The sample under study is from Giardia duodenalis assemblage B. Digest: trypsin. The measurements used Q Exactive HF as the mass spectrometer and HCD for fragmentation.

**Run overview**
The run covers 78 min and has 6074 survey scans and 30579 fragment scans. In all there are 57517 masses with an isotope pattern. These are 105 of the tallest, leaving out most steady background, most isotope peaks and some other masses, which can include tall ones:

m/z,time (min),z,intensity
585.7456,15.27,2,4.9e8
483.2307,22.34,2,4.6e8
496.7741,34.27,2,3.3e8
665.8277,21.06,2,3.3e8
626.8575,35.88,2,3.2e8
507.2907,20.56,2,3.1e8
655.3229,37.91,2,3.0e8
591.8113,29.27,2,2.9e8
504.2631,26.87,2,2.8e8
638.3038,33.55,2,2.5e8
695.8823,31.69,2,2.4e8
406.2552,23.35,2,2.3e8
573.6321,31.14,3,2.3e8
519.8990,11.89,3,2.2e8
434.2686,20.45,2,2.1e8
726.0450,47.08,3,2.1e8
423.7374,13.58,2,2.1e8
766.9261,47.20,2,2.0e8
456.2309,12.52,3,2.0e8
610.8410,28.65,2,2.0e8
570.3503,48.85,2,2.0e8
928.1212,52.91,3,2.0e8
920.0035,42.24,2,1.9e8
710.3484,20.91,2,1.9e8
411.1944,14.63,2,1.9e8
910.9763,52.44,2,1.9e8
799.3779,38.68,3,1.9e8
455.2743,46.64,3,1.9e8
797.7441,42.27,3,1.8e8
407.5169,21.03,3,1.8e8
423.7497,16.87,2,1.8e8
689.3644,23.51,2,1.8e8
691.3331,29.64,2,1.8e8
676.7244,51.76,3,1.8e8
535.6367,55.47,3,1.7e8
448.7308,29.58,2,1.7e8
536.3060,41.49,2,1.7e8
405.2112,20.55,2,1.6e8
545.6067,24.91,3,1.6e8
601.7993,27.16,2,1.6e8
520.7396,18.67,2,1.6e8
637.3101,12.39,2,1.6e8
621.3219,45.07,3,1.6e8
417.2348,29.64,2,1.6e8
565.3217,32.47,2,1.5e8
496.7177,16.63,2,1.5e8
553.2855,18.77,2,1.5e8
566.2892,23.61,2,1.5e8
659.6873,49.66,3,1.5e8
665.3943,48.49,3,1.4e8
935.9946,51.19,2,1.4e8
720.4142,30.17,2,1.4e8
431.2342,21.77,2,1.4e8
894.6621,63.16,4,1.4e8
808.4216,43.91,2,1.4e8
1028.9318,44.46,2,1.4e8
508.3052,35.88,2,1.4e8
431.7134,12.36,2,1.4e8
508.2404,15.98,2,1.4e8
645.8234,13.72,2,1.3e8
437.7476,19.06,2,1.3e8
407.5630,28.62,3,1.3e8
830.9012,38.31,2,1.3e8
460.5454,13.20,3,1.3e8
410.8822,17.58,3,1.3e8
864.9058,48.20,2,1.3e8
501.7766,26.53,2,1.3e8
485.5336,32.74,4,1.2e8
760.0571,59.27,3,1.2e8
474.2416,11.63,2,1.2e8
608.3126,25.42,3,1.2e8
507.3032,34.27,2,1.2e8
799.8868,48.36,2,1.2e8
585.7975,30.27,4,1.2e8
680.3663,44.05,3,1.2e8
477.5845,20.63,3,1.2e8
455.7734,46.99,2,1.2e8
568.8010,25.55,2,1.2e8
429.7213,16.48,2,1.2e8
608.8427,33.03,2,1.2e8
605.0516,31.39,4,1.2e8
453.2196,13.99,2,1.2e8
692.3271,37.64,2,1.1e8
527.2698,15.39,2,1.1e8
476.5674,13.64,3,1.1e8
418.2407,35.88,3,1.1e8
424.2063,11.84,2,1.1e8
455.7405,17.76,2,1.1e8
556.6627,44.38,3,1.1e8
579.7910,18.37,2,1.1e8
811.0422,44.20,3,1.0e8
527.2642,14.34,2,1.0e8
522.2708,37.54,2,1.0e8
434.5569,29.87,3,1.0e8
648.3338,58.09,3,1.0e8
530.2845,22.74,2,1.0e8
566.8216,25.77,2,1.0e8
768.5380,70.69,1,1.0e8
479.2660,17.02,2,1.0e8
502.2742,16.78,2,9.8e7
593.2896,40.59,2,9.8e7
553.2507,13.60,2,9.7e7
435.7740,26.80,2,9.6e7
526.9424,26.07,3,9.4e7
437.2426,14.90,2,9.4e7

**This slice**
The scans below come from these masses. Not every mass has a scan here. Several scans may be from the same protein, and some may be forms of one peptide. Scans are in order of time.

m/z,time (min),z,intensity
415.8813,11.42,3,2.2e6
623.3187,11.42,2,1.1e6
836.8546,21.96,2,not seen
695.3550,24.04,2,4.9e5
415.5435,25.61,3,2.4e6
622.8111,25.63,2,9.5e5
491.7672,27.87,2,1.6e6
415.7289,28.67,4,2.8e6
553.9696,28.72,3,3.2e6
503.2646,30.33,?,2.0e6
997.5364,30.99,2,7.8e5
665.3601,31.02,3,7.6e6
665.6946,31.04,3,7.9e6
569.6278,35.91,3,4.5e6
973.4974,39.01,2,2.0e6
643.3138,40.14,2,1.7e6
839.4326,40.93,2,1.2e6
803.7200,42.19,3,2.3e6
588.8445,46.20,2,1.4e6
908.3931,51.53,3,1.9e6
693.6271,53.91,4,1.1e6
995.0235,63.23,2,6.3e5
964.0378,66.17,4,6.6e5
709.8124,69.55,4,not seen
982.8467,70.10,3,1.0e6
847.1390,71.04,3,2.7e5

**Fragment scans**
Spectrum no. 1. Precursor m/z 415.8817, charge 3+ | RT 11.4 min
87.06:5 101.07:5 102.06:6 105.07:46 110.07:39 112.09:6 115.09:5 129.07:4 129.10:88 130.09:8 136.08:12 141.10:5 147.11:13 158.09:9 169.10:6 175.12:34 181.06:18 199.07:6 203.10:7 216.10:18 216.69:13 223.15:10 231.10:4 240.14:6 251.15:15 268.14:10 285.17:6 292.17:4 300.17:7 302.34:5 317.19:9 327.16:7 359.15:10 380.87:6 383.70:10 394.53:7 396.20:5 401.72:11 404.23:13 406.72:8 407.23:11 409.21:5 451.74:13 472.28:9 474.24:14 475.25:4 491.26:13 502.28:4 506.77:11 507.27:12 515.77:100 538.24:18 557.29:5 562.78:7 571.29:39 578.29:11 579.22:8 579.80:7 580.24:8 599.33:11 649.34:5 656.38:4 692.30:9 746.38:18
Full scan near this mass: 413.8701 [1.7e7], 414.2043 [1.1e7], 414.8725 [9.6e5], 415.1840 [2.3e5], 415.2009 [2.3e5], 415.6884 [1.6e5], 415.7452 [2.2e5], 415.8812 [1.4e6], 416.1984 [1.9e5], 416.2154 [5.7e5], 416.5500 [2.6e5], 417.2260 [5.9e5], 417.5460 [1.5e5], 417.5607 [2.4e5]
Fragment assignments: y1 +R 175.12 | y3 +AA 317.19 | y4 +S 404.23 | y5 +S 491.26 | y6 +S 578.29 | y8 +PA 746.38 | y9++ +R 451.74 | y10++ +Q 515.77 | y11++ +Q 579.80 | b2 +SQ 216.10 | y1-NH3 158.09 | y3-NH3 300.17 | y5-NH3 474.24 | y10-H2O++ 506.77 | y10-NH3++ 507.27 | y11-NH3++ 571.29 | b2-NH3 199.07 | imm. Q 101.07 | imm. R-NH3 112.09
Matches:
- SQQRPASSSAAR: 0.99

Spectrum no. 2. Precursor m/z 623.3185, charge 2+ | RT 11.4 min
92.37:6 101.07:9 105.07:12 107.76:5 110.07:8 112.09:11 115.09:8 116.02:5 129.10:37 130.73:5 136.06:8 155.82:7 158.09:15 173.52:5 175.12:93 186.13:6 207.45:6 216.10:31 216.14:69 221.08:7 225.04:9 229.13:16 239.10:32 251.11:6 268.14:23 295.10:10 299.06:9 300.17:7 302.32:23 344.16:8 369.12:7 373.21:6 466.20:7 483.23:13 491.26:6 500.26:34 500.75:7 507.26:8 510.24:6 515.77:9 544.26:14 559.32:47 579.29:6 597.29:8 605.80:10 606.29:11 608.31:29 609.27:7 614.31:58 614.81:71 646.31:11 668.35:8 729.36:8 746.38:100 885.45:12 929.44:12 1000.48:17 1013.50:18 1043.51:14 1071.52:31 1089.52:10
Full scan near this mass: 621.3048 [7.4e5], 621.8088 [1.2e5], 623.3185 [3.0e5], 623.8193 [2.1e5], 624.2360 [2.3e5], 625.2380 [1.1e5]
The same neutral mass as scan 1, in a different charge state and at about the same time. Shared peaks include that scan's b2, y1, y5, y8 and y10++.
Fragment assignments: y1 +R 175.12 | y5 491.26 | y8 +PAS 746.38 | y10++ +QR 515.77 | b2 +SQ 216.10 | b3 +Q 344.16 | b4 +R 500.26 | b6 +PA 668.35 | b9 +SSS 929.44 | b10 +A 1000.48 | b10++ 500.75 | b11 +A 1071.52 | y1-NH3 158.09 | y2-NH3 229.13 | y3-NH3 300.17 | y9-NH3 885.45 | y10-NH3 1013.50 | y10-NH3++ 507.26 | b4-NH3 483.23 | p-H2O++ 614.31 | p-NH3++ 614.81 | imm. Q 101.07 | imm. R-NH3 112.09
Matches:
- SQQRPASSSAAR: 0.99

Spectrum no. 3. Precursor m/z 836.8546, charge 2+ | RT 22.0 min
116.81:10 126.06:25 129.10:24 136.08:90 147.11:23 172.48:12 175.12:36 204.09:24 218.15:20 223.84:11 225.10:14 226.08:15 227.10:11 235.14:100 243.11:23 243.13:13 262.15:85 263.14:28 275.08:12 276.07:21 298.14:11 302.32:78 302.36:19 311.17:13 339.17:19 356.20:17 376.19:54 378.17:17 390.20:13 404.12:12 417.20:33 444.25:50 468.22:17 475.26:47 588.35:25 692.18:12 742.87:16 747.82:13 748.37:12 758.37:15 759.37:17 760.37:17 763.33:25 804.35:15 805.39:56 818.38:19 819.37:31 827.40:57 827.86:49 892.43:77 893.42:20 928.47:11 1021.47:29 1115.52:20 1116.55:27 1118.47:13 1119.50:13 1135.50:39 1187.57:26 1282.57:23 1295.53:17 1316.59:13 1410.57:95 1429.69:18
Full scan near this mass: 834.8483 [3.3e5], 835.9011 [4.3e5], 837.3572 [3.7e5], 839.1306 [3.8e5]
Fragment assignments: y1 +R 175.12 | y2 +S 262.15 | y3 +N 376.19 | y4 +V 475.26 | y5 +I 588.35 | y6 +C[Carbamidomethyl] 748.37 | y7 +G 805.39 | y8 +S 892.43 | y9 +E 1021.47 | y10 +N 1135.50 | y11 +C[Carbamidomethyl] 1295.53 | y12 +D 1410.57 | b2 +YV 263.14 | b3 +D 378.17 | y10-NH3 1118.47 | a2 235.14 | p-H2O++ 827.86 | internal-C[Carbamidomethyl]N 275.08 | internal-DC[Carbamidomethyl] 276.07 | internal-C[Carbamidomethyl]NE 404.12 | imm. Y 136.08
Matches:
- YVDC[Carbamidomethyl]NESGC[Carbamidomethyl]IVNSR: 0.99

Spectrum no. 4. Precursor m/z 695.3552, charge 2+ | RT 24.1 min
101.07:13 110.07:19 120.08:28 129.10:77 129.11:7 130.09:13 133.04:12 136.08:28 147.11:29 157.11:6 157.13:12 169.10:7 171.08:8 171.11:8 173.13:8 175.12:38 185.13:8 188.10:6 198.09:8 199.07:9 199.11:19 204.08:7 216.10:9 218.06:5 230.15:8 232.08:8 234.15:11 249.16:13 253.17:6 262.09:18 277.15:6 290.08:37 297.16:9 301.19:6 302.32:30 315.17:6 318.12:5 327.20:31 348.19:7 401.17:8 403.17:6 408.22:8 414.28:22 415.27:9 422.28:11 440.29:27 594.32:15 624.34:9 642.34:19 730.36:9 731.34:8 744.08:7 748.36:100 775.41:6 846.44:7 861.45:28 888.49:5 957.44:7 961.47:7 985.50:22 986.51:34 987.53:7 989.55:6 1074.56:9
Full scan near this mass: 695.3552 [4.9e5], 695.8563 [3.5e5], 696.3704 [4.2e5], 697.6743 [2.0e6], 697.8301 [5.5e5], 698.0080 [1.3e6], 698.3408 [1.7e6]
Fragment assignments: y1 +K 147.11 | y3 +NF 408.22 | y7 748.36 | y8 +L 861.45 | y9 +K 989.55 | y11++ +PT 594.32 | b4 401.17 | b6 +KL 642.34 | y1-H2O 129.10 | y1-NH3 130.09 | y2-NH3 277.15 | y7-H2O 730.36 | y7-NH3 731.34 | b6-H2O 624.34 | internal-PTK 327.20 | internal-PTKL 440.29 | imm. F 120.08
Matches:
- SDPTKLPGGENFK: 0.99

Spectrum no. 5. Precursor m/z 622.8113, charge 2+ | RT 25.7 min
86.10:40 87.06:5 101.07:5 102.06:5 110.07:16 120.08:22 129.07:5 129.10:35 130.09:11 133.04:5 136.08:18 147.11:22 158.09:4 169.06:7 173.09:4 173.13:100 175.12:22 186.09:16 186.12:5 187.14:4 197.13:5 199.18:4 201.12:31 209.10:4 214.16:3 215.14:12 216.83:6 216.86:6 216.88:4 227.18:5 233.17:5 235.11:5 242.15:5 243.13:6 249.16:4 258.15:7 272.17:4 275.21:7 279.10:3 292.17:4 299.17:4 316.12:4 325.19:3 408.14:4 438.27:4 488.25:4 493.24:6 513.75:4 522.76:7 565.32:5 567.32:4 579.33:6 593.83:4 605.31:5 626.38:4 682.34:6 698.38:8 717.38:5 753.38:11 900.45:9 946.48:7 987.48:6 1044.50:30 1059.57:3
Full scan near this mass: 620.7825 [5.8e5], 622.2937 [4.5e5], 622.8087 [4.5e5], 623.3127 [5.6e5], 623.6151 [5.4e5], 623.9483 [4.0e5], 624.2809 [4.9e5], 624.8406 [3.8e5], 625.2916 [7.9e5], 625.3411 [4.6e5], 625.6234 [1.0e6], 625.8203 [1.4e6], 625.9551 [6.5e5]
Fragment assignments: y1 +K 147.11 | y2 +K 275.21 | y3 +Y 438.27 | y4 +E 567.32 | y5 +D 682.34 | y6 +A 753.38 | y7 +F 900.45 | y8 +S 987.48 | y9 +G 1044.50 | y9++ 522.76 | b2 +SL 201.12 | b3 +G 258.15 | y1-H2O 129.10 | y1-NH3 130.09 | y9-H2O++ 513.75 | a2 173.13 | internal-SF 235.11 | internal-YK 292.17 | internal-ADE 316.12 | internal-DEY 408.14 | imm. L/I 86.10 | imm. E 102.06 | imm. F 120.08 | imm. Y 136.08
Matches:
- SLGSFADEYKK: 0.99

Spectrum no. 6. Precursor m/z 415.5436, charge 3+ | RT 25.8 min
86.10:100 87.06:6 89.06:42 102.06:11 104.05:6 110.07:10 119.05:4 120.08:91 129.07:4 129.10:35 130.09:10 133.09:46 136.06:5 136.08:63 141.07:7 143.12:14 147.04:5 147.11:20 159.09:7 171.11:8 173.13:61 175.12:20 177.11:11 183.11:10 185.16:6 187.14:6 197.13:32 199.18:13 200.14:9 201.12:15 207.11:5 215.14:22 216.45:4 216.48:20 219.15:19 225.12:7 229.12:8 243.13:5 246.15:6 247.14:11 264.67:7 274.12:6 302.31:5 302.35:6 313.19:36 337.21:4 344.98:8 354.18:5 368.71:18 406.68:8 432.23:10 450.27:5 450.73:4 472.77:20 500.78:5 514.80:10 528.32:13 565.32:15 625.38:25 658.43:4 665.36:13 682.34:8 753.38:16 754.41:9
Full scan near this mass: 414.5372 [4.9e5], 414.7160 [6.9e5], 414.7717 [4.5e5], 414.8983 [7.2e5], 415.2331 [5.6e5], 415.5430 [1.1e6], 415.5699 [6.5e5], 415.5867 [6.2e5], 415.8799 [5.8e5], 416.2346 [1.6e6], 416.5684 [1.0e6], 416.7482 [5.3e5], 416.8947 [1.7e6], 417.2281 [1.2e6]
Same neutral mass as scan 5, at another charge and at about the same time. Recurring here: that scan's b2, y1, y5 and y6.
Fragment assignments: y1 +K 147.11 | y5 682.34 | y6 +A 753.38 | y7++ +F 450.73 | b2 +SL 201.12 | y1-H2O 129.10 | y1-NH3 130.09 | b2-H2O 183.11 | a2 173.13 | imm. L/I 86.10 | imm. E 102.06 | imm. F 120.08 | imm. Y 136.08
Matches:
- SLGSFADEYKK: 0.99

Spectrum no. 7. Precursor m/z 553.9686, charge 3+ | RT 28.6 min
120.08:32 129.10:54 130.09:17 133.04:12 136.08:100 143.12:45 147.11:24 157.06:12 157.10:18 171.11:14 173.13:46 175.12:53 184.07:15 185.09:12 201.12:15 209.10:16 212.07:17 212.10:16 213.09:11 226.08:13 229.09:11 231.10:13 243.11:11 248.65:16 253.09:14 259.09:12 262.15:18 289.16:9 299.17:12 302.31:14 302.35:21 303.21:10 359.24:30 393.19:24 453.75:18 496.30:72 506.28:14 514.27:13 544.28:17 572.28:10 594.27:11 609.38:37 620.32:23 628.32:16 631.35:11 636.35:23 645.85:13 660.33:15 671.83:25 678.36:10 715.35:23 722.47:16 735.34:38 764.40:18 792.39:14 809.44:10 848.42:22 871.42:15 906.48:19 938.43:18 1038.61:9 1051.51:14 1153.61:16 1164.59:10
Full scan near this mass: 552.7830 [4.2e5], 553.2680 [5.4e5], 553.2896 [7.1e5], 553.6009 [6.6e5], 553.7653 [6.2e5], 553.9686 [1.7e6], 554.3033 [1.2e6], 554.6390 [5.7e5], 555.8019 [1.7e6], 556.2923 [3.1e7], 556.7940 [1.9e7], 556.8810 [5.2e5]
Fragment assignments: y1 +R 175.12 | y3 +AI 359.24 | y4 +H 496.30 | y4++ 248.65 | y5 +I 609.38 | y6 +L 722.47 | y10 1038.61 | y12++ +HD 645.85 | b2 +GI 171.11 | b3 +Q 299.17 | b10 938.43 | b11 +L 1051.51 | b12 +I 1164.59 | a2 143.12
Matches:
- GIQAHDGSTALIHAIR: 0.99

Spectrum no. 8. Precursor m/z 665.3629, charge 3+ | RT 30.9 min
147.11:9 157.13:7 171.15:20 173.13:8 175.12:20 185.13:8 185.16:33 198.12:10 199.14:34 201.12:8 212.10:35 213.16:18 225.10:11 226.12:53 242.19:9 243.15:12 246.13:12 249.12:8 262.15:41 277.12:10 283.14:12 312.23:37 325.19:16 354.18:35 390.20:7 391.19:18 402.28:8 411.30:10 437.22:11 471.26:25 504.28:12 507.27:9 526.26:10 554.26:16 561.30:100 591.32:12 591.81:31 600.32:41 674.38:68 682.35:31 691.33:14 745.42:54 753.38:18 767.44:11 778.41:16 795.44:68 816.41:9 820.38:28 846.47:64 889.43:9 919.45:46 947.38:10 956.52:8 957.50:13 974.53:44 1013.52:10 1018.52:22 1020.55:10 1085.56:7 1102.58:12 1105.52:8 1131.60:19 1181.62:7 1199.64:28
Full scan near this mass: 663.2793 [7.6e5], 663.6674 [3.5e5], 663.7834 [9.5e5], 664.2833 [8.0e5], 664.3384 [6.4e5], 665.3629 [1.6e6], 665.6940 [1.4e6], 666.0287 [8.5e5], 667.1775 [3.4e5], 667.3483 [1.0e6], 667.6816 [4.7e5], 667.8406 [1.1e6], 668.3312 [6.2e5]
Fragment assignments: y1 +R 175.12 | y2 +S 262.15 | y3 +E 391.19 | y4 +I 504.28 | y5 +G 561.30 | y6 +L 674.38 | y7 +A 745.42 | y8 +T 846.47 | y9 +Q 974.53 | y10 +Q 1102.58 | y11 +P 1199.64 | y11++ 600.32 | b2 +LK 242.19 | b4 +ND 471.26 | b6 +PN 682.35 | b7 +I 795.44 | b9 +PQ 1020.55 | y9-H2O 956.52 | y9-NH3 957.50 | y10-NH3 1085.56 | y11-H2O 1181.62 | y11-H2O++ 591.32 | y11-NH3++ 591.81 | b7-NH3 778.41 | a7 767.44 | internal-AL-CO 157.13 | internal-AL 185.13 | internal-PQ-CO 198.12 | internal-PN 212.10 | internal-PQ 226.12 | internal-KN 243.15 | internal-PNI 325.19 | internal-PQQ 354.18 | internal-PQQTA 526.26
Matches:
- LKNDPNIPQQTALGIESR: 0.99
Probably mixed in: VVLVVETAQESR, 2+, precursor 665.37. Ions: b2 199.14 | b3 312.23 | b4 411.30 | y7 820.38 | y8 919.45 | y9 1018.52 | y10 1131.60

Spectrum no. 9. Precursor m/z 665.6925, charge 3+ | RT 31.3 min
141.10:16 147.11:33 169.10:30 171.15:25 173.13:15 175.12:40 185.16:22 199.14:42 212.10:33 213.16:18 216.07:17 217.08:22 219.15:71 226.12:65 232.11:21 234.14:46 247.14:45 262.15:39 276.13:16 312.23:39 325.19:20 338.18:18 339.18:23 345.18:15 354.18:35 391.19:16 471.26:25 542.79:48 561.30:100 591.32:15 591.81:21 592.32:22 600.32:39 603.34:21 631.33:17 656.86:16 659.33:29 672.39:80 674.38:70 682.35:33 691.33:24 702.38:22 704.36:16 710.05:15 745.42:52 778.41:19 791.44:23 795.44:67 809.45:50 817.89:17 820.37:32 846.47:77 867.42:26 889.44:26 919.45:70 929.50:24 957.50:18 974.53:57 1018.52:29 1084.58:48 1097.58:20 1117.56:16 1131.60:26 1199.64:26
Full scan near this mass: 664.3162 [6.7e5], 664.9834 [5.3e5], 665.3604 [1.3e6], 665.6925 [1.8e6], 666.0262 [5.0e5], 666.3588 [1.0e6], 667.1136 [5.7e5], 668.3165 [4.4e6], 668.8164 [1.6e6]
Fragment assignments: y1 +R 175.12 | y2 +S 262.15 | y3 +E 391.19 | y5 +GI 561.30 | y6 +L 674.38 | y7 +A 745.42 | y8 +T 846.47 | y9 +Q 974.53 | y11 +PQ 1199.64 | y11++ 600.32 | b4 471.26 | b6 +PN 682.35 | b7 +I 795.44 | y9-NH3 957.50 | y10-H2O 1084.58 | y10-H2O++ 542.79 | y11-H2O++ 591.32 | y11-NH3++ 591.81 | b7-NH3 778.41 | internal-PNI 325.19 | internal-PQQ 354.18
Matches:
- LKNDPNIPQQTALGIESR picked at isotope +1: 0.99

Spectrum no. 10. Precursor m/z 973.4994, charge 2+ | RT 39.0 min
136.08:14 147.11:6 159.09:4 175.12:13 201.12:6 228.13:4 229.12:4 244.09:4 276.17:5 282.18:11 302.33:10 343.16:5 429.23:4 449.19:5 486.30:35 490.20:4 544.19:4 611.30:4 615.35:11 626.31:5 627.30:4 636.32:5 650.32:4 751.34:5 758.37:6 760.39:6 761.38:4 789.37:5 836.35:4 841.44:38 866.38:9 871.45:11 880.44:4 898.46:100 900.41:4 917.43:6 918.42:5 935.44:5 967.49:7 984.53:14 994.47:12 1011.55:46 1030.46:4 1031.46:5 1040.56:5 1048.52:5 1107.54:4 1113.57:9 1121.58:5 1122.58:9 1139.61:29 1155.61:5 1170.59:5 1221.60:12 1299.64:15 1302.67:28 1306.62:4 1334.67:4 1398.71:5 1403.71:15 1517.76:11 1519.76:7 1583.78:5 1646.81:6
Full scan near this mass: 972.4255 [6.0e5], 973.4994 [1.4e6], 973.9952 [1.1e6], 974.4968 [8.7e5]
Fragment assignments: y1 +R 175.12 | y2 +T 276.17 | y4 +PL 486.30 | y7 +PEE 841.44 | y8 +G 898.46 | y9 +L 1011.55 | y10 +Q 1139.61 | y11 +Y 1302.67 | y12 +T 1403.71 | y13 +N 1517.76 | y14 +E 1646.81 | b2 +LS 201.12 | b4 +VE 429.23 | b8 935.44 | y10-NH3 1122.58 | b3-H2O 282.18 | b6-H2O 626.31 | b6-NH3 627.30 | b8-H2O 917.43 | b8-NH3 918.42 | internal-VE 229.12 | internal-EN 244.09 | internal-VEN 343.16 | imm. Y 136.08
Matches:
- LSVENTYQLGPEEPLTR: 0.99

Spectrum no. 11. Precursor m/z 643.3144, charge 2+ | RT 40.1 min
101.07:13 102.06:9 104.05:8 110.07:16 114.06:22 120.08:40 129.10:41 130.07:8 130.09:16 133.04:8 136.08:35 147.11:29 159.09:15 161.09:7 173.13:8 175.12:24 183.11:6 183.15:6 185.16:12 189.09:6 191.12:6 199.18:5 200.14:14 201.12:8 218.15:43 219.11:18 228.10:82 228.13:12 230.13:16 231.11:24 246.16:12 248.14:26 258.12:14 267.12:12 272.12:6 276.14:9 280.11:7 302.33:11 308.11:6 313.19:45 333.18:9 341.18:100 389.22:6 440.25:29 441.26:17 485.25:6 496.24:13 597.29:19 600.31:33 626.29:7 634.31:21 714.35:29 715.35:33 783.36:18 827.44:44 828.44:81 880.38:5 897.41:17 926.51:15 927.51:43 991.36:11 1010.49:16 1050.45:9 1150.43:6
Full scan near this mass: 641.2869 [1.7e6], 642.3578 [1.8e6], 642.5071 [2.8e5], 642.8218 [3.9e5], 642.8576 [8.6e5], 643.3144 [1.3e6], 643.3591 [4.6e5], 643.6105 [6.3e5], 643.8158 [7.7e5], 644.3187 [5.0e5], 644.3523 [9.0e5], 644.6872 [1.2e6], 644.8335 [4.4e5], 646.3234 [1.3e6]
Fragment assignments: y1 +K 147.11 | y2 +A 218.15 | y3 +D 333.18 | y4 +Y 496.24 | y5 +T 597.29 | y6 +W 783.36 | y7 +N 897.41 | y8 +L 1010.49 | b2 +QF 276.14 | b3 +L 389.22 | y1-H2O 129.10 | y1-NH3 130.09 | y2-H2O 200.14 | y2-NH3 201.12 | y7-NH3 880.38 | b2-H2O 258.12 | b4-H2O 485.25 | a1 101.07 | a2 248.14 | p-H2O++ 634.31 | imm. F 120.08 | imm. Y 136.08 | imm. W 159.09
Matches:
- QFLNWTYDAK: 0.99

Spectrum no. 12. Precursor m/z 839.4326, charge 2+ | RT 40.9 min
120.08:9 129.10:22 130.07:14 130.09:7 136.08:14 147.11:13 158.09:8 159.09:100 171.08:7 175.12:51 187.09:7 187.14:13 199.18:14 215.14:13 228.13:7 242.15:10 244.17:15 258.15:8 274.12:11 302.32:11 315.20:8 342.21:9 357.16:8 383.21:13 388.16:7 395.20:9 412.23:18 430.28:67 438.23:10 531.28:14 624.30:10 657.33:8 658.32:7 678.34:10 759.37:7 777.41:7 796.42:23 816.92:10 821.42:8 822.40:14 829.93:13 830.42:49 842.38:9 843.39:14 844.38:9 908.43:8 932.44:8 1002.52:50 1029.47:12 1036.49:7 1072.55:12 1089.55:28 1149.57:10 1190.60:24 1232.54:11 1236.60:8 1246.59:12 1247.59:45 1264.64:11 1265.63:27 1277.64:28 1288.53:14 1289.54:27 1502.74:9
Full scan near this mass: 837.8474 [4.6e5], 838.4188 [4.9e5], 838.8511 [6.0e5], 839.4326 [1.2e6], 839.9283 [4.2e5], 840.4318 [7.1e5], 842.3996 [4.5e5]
Fragment assignments: y1 +K 147.11 | y2 +P 244.17 | y3 +A 315.20 | y5 +SE 531.28 | y6 +F 678.34 | y7 +V 777.41 | y9 +PQ 1002.52 | y10 +S 1089.55 | y11 +T 1190.60 | y12 +S 1277.64 | b2 +LT 215.14 | y1-H2O 129.10 | y1-NH3 130.09 | b3-H2O 383.21 | b6-H2O 658.32 | a2 187.14 | p-H2O++ 830.42 | imm. F 120.08 | imm. W 159.09
Matches:
- LTWSTSPQVFSEAPK: 0.90

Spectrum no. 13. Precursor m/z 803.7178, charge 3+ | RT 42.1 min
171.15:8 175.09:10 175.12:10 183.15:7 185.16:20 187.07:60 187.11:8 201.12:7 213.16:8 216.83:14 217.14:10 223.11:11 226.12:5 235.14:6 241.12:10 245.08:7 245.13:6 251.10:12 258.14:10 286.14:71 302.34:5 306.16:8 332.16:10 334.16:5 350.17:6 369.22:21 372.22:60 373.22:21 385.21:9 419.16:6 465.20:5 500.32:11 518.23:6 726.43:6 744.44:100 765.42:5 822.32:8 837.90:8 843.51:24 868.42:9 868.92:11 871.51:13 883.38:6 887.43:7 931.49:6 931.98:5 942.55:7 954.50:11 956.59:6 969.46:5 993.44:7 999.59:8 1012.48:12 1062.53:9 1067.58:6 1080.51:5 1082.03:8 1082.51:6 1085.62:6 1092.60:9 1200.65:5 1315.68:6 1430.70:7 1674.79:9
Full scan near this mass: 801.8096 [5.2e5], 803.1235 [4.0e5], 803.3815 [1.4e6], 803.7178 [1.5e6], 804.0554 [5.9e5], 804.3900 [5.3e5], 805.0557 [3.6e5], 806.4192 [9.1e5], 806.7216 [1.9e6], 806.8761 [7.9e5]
Fragment assignments: y4 372.22 | y5 +K 500.32 | y7 +PF 744.44 | y8 +V 843.51 | y9 +I 956.59 | y10 +E 1085.62 | y11 +D 1200.65 | y12 +D 1315.68 | y13 +D 1430.70 | y15 +DE 1674.79 | y15++ 837.90 | y16++ +V 887.43 | y18++ +SY 1012.48 | b2 +DA 187.07 | b3 +V 286.14 | b4 +V 385.21 | y2-NH3 201.12 | a3 258.14 | internal-IV-CO 185.16 | internal-VS 187.11 | internal-IV 213.16 | internal-SY-CO 223.11 | internal-PGA 226.12 | internal-DE 245.08 | internal-PF 245.13 | internal-SY 251.10 | internal-VSY-H2O 332.16 | internal-VSY 350.17 | internal-PFK 373.22 | internal-SYVD 465.20
Matches:
- DAVVSYVDEDDDEIVPFKPGAK picked at isotope +1: 0.90

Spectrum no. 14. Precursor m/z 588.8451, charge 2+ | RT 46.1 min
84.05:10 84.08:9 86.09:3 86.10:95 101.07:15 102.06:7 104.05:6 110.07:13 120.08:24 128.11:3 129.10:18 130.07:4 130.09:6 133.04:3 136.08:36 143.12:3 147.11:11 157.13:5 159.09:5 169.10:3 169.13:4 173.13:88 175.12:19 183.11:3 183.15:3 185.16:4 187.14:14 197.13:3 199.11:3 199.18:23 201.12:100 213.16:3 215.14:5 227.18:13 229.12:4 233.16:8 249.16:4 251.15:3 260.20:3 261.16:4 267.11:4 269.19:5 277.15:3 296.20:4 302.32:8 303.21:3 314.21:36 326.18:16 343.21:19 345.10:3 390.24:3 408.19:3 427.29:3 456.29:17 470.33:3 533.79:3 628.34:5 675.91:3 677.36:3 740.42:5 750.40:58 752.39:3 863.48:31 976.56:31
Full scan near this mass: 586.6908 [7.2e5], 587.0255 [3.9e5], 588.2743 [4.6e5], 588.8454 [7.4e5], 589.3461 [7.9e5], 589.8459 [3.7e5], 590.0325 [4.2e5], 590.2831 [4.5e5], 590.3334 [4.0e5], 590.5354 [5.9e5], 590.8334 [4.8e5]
Fragment assignments: y1 +R 175.12 | y3 +PA 343.21 | y4 +L 456.29 | y6 +YM 750.40 | y7 +L 863.48 | y8 +L 976.56 | b2 +TV 201.12 | b3 +L 314.21 | b4 +L 427.29 | y3-NH3 326.18 | b2-H2O 183.11 | b3-H2O 296.20 | a2 173.13 | internal-PA 169.10 | internal-VL-CO 185.16 | internal-LL-CO 199.18 | internal-VL 213.16 | internal-LL 227.18 | internal-LY-CO 249.16 | internal-LY 277.15 | internal-LLY 390.24 | internal-LYM 408.19 | imm. L/I 86.10 | imm. M 104.05 | imm. Y 136.08
Matches:
- TVLLYMLPAR: 0.99

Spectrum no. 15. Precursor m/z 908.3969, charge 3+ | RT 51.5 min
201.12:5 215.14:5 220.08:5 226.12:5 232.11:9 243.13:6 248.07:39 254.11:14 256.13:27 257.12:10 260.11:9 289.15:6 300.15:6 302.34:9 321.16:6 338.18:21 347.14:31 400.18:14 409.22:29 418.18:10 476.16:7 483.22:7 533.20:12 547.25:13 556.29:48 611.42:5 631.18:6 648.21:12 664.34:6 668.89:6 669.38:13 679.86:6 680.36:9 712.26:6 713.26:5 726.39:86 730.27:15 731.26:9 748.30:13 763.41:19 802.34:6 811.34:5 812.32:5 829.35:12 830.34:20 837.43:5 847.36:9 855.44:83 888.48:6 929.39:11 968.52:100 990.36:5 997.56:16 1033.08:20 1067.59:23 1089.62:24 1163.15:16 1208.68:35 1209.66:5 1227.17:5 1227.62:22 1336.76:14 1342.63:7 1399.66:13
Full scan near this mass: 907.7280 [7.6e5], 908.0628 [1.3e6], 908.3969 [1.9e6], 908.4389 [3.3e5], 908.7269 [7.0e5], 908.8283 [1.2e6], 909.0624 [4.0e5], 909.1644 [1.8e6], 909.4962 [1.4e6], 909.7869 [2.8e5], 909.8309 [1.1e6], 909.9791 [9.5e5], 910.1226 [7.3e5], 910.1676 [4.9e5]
Fragment assignments: y2 +YR 338.18 | y3 +A 409.22 | y4 +F 556.29 | y5 +L 669.38 | y6 +G 726.39 | y7 +E 855.44 | y8 +L 968.52 | y9 +V 1067.59 | y10 +C[Carbamidomethyl] 1227.62 | y11 +D 1342.63 | y12 +G 1399.66 | b2 +SC[Carbamidomethyl] 248.07 | b3 +V 347.14 | b4 +A 418.18 | b5 +D 533.20 | b7 +NT 748.30 | b8 +V 847.36 | y2-NH3 321.16 | y7-H2O 837.43 | y16-NH3++ 929.39 | b7-H2O 730.27 | b7-NH3 731.26 | b8-H2O 829.35 | b8-NH3 830.34 | b9-NH3 990.36 | a2 220.08 | internal-TV 201.12 | internal-LE-CO 215.14 | internal-C[Carbamidomethyl]V-CO 232.11 | internal-LE 243.13 | internal-C[Carbamidomethyl]V 260.11 | internal-LEG 300.15 | internal-VADN 400.18 | internal-C[Carbamidomethyl]SNN 476.16
Matches:
- SC[Carbamidomethyl]VADNTVC[Carbamidomethyl]SNNGDC[Carbamidomethyl]VLEGLFAYR picked at isotope +2: 0.90
- SC[Carbamidomethyl]VADNTVC[Carbamidomethyl]SNN[Deamidated]GDC[Carbamidomethyl]VLEGLFAYR picked at isotope +1: 0.05

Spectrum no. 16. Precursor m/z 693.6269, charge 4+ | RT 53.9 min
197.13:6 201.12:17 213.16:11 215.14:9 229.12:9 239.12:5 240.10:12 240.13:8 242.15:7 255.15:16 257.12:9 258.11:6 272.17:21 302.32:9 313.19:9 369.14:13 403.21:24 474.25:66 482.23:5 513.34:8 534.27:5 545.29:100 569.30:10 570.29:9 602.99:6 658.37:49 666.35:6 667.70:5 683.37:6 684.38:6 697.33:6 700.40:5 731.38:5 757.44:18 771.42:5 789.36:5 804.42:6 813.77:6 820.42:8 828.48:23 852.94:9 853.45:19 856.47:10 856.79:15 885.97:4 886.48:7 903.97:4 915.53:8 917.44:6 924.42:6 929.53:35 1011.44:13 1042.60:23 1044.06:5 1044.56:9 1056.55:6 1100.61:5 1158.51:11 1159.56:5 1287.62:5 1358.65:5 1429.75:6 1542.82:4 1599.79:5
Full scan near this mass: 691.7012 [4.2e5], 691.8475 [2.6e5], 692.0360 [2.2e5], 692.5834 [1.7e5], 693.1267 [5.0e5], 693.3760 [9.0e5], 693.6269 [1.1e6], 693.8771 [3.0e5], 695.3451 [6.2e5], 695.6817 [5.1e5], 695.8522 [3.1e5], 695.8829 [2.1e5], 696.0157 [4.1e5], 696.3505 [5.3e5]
Fragment assignments: y2 +PR 272.17 | y3 +M 403.21 | y4 +A 474.25 | y5 +A 545.29 | y6 +I 658.37 | y7 +V 757.44 | y8 +A 828.48 | y9 +T 929.53 | y10 +L 1042.60 | y16++ 885.97 | y19++ +STK 1044.06 | y20++ +I 1100.61 | b3 +ALQ 313.19 | b5 +QE 570.29 | b6 +I 683.37 | b12 1358.65 | b14 +IQ 1599.79 | b19++ 1056.55 | y2-NH3 255.15 | y4-NH3++ 229.12 | b6-NH3 666.35 | b8-H2O 853.45 | internal-LT-H2O 197.13 | internal-IS 201.12 | internal-VI 213.16 | internal-LT 215.14 | internal-QE-H2O 240.10 | internal-LQ 242.15 | internal-QQ 257.12 | internal-QE 258.11 | b6 iso1 684.38 | y16++ iso1 886.48 | y19++ iso1 1044.56
Matches:
- ALQQEISTKDDEIQKLTAVIAAMPR picked at isotope +2: 0.99

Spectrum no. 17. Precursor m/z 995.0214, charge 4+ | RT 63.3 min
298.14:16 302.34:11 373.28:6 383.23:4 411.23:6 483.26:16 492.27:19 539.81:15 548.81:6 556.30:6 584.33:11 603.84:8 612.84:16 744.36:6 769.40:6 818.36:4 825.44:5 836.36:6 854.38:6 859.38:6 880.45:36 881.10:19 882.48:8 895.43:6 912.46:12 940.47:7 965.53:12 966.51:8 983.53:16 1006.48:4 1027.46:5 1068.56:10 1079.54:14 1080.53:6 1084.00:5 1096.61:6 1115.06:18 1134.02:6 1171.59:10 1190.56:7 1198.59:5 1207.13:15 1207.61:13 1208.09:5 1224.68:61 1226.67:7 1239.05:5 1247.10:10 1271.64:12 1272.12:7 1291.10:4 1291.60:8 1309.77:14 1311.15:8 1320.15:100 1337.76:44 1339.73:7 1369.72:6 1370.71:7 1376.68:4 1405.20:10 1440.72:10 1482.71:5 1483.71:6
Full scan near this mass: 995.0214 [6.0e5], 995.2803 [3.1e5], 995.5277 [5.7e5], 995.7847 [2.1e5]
Fragment assignments: none made
Matches: not identified

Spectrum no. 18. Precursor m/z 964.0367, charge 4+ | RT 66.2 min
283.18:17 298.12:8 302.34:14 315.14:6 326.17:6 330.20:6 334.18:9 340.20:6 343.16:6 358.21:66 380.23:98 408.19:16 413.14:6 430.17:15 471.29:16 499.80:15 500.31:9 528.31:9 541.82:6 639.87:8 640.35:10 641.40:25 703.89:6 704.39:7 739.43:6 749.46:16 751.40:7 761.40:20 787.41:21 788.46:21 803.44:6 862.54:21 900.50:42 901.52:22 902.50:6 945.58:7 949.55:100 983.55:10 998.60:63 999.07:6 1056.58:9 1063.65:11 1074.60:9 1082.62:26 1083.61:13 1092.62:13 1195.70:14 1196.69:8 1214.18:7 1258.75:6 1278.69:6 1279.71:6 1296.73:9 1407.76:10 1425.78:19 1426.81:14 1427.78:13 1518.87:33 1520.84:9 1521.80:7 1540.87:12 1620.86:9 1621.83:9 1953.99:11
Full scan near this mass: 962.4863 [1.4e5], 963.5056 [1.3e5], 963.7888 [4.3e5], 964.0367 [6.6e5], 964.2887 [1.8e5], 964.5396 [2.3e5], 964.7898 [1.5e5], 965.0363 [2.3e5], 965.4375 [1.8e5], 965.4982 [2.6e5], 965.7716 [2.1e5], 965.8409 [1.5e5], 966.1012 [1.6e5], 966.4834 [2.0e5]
Fragment assignments: y3 +PNK 358.21 | y4 +L 471.29 | y6 +GI 641.40 | y7 +F 788.46 | y9 +PL 998.60 | y9++ 499.80 | y11 +FI 1258.75 | y13 +PY 1518.87 | y17++ 949.55 | y18++ +V 999.07 | y19++ +D 1056.58 | b3 +GYI 334.18 | b9 983.55 | b10 +V 1082.62 | b10++ 541.82 | b11 +L 1195.70 | b12 +T 1296.73 | b13 +E 1425.78 | b12-NH3 1279.71 | b12-H2O++ 639.87 | b13-H2O 1407.76 | b13-H2O++ 704.39 | internal-PGK 283.18 | internal-QDV 343.16 | internal-PPGK 380.23 | internal-PYF 408.19 | internal-WQD 430.17 | internal-PLFGI 528.31
Matches:
- GYIPPVKDLVLTEWQDVPPGKPYFIPLFGILPNK picked at isotope +2: 0.85
- something else: 0.15

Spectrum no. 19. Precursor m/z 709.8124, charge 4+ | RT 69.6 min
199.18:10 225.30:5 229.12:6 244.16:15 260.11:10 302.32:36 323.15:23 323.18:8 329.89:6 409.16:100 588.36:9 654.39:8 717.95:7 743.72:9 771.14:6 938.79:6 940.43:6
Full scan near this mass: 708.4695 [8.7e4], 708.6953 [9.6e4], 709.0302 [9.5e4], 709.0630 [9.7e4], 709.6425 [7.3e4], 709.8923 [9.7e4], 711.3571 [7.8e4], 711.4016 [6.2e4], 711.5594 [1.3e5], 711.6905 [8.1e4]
Fragment assignments: none made
Matches: unidentified

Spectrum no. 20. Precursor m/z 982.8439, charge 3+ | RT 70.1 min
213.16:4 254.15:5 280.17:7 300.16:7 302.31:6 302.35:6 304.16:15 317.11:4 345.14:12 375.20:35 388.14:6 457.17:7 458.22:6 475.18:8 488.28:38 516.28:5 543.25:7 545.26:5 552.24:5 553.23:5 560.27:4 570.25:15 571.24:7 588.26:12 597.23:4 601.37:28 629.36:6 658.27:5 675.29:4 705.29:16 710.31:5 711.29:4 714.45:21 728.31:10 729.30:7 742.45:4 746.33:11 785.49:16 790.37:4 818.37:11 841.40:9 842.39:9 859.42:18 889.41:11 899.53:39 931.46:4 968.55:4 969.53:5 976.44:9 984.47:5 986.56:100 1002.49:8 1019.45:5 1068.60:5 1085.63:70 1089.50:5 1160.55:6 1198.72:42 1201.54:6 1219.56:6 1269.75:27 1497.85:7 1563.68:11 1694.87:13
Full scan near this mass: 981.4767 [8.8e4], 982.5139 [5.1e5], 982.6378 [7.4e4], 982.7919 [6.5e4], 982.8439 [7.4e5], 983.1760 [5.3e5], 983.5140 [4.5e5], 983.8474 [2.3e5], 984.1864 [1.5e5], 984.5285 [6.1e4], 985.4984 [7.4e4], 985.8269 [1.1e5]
Fragment assignments: y2 +ER 304.16 | y3 +A 375.20 | y4 +L 488.28 | y5 +L 601.37 | y6 +L 714.45 | y7 +A 785.49 | y8 +N 899.53 | y9 +S 986.56 | y10 +V 1085.63 | y11 +L 1198.72 | y12 +A 1269.75 | y14 +DL 1497.85 | b4 388.14 | b5 +S 475.18 | b6 +I 588.26 | b7 +S 675.29 | b8 +A 746.33 | b9 +I 859.42 | b10 +C[Carbamidomethyl] 1019.45 | b12 +SL 1219.56 | b16 1563.68 | y9-H2O 968.55 | y9-NH3 969.53 | y10-NH3 1068.60 | b5-H2O 457.17 | b6-H2O 570.25 | b6-NH3 571.24 | b7-NH3 658.27 | b8-H2O 728.31 | b8-NH3 729.30 | b9-H2O 841.40 | b9-NH3 842.39 | b12-H2O 1201.54 | a6 560.27 | internal-LV 213.16 | internal-ADL 300.16 | internal-SDN 317.11 | internal-SAAD 345.14
Matches:
- ASDNSISAIC[Carbamidomethyl]SLSAADLALVSNALLLAER picked at isotope +1: 0.99

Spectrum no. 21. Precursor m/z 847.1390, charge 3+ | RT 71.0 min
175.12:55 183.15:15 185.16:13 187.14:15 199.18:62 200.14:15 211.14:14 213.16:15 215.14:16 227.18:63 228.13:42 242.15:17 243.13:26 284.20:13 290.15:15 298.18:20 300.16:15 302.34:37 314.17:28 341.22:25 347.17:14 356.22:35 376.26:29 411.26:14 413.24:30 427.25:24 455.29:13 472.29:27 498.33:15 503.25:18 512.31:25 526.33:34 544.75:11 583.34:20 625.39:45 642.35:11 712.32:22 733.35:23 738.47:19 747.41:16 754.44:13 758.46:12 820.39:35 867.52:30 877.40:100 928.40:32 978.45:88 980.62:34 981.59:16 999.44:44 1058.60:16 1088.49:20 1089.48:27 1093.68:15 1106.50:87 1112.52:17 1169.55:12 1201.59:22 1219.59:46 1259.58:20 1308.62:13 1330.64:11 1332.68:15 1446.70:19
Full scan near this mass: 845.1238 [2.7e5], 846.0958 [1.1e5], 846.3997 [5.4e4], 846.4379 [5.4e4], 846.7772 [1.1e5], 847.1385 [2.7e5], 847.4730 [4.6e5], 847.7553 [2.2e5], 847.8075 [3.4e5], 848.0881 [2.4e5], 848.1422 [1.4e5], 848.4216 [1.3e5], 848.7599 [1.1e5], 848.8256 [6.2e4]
Fragment assignments: y1 +R 175.12 | y2 +D 290.15 | y4 +NV 503.25 | y6 +TE 733.35 | y7 +S 820.39 | y8 +G 877.40 | y9 +T 978.45 | y10 +Q 1106.50 | y11 +L 1219.59 | y12 +I 1332.68 | y13 +N 1446.70 | b2 +IL 227.18 | b3 +E 356.22 | b4 +A 427.25 | b5 +V 526.33 | b6 +V 625.39 | b7 +I 738.47 | b8 +E 867.52 | b9 +L 980.62 | b10 +I 1093.68 | y10-H2O 1088.49 | y10-NH3 1089.48 | y10-H2O++ 544.75 | y11-H2O 1201.59 | a2 199.18 | a5 498.33 | internal-VI-CO 185.16 | internal-IN-CO 200.14 | internal-VI 213.16 | internal-LE-CO 215.14 | internal-IN 228.13 | internal-LQ 242.15 | internal-LE 243.13 | internal-EAV 300.16 | internal-LEA 314.17 | internal-LIN 341.22 | internal-LEAV 413.24 | internal-VIEL 455.29
Matches:
- ILEAVVIELINILQTGSTENVDR: 0.99

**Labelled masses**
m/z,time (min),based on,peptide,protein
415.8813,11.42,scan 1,SQQRPASSSAAR,-
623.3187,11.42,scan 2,SQQRPASSSAAR,-
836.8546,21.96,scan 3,YVDC[Carbamidomethyl]NESGC[Carbamidomethyl]IVNSR,-
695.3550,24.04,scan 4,SDPTKLPGGENFK,-
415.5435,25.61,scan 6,SLGSFADEYKK,-
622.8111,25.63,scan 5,SLGSFADEYKK,-
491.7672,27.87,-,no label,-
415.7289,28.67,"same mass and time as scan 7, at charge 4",GIQAHDGSTALIHAIR,-
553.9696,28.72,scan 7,GIQAHDGSTALIHAIR,-
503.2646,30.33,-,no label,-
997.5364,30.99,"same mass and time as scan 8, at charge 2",LKNDPNIPQQTALGIESR,-
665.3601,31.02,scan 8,LKNDPNIPQQTALGIESR,-
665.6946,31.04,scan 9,LKNDPNIPQQTALGIESR picked at isotope +1,-
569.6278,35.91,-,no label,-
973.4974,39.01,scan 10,LSVENTYQLGPEEPLTR,Tctex-1 family protein (A0A132NQ57)
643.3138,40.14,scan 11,QFLNWTYDAK,Tctex-1 family protein (A0A132NQ57)
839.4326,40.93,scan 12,LTWSTSPQVFSEAPK,-
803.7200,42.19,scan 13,DAVVSYVDEDDDEIVPFKPGAK picked at isotope +1,-
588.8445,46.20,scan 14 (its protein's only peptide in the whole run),TVLLYMLPAR,ubiquitinyl hydrolase 1 (A0A132NQX9) (rests on one peptide)
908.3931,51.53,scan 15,SC[Carbamidomethyl]VADNTVC[Carbamidomethyl]SNNGDC[Carbamidomethyl]VLEGLFAYR picked at isotope +2,-
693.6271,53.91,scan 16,ALQQEISTKDDEIQKLTAVIAAMPR picked at isotope +2,-
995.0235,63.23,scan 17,no label,-
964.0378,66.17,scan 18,GYIPPVKDLVLTEWQDVPPGKPYFIPLFGILPNK picked at isotope +2,-
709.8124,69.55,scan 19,no label,-
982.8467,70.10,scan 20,ASDNSISAIC[Carbamidomethyl]SLSAADLALVSNALLLAER picked at isotope +1,-
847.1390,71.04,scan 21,ILEAVVIELINILQTGSTENVDR,-

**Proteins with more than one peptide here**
- Scans 10 and 11: 2 peptides of Tctex-1 family protein (QR46_3890, A0A132NQ57). These scans cover residues 6-22 and 36-45 of its 125 residues.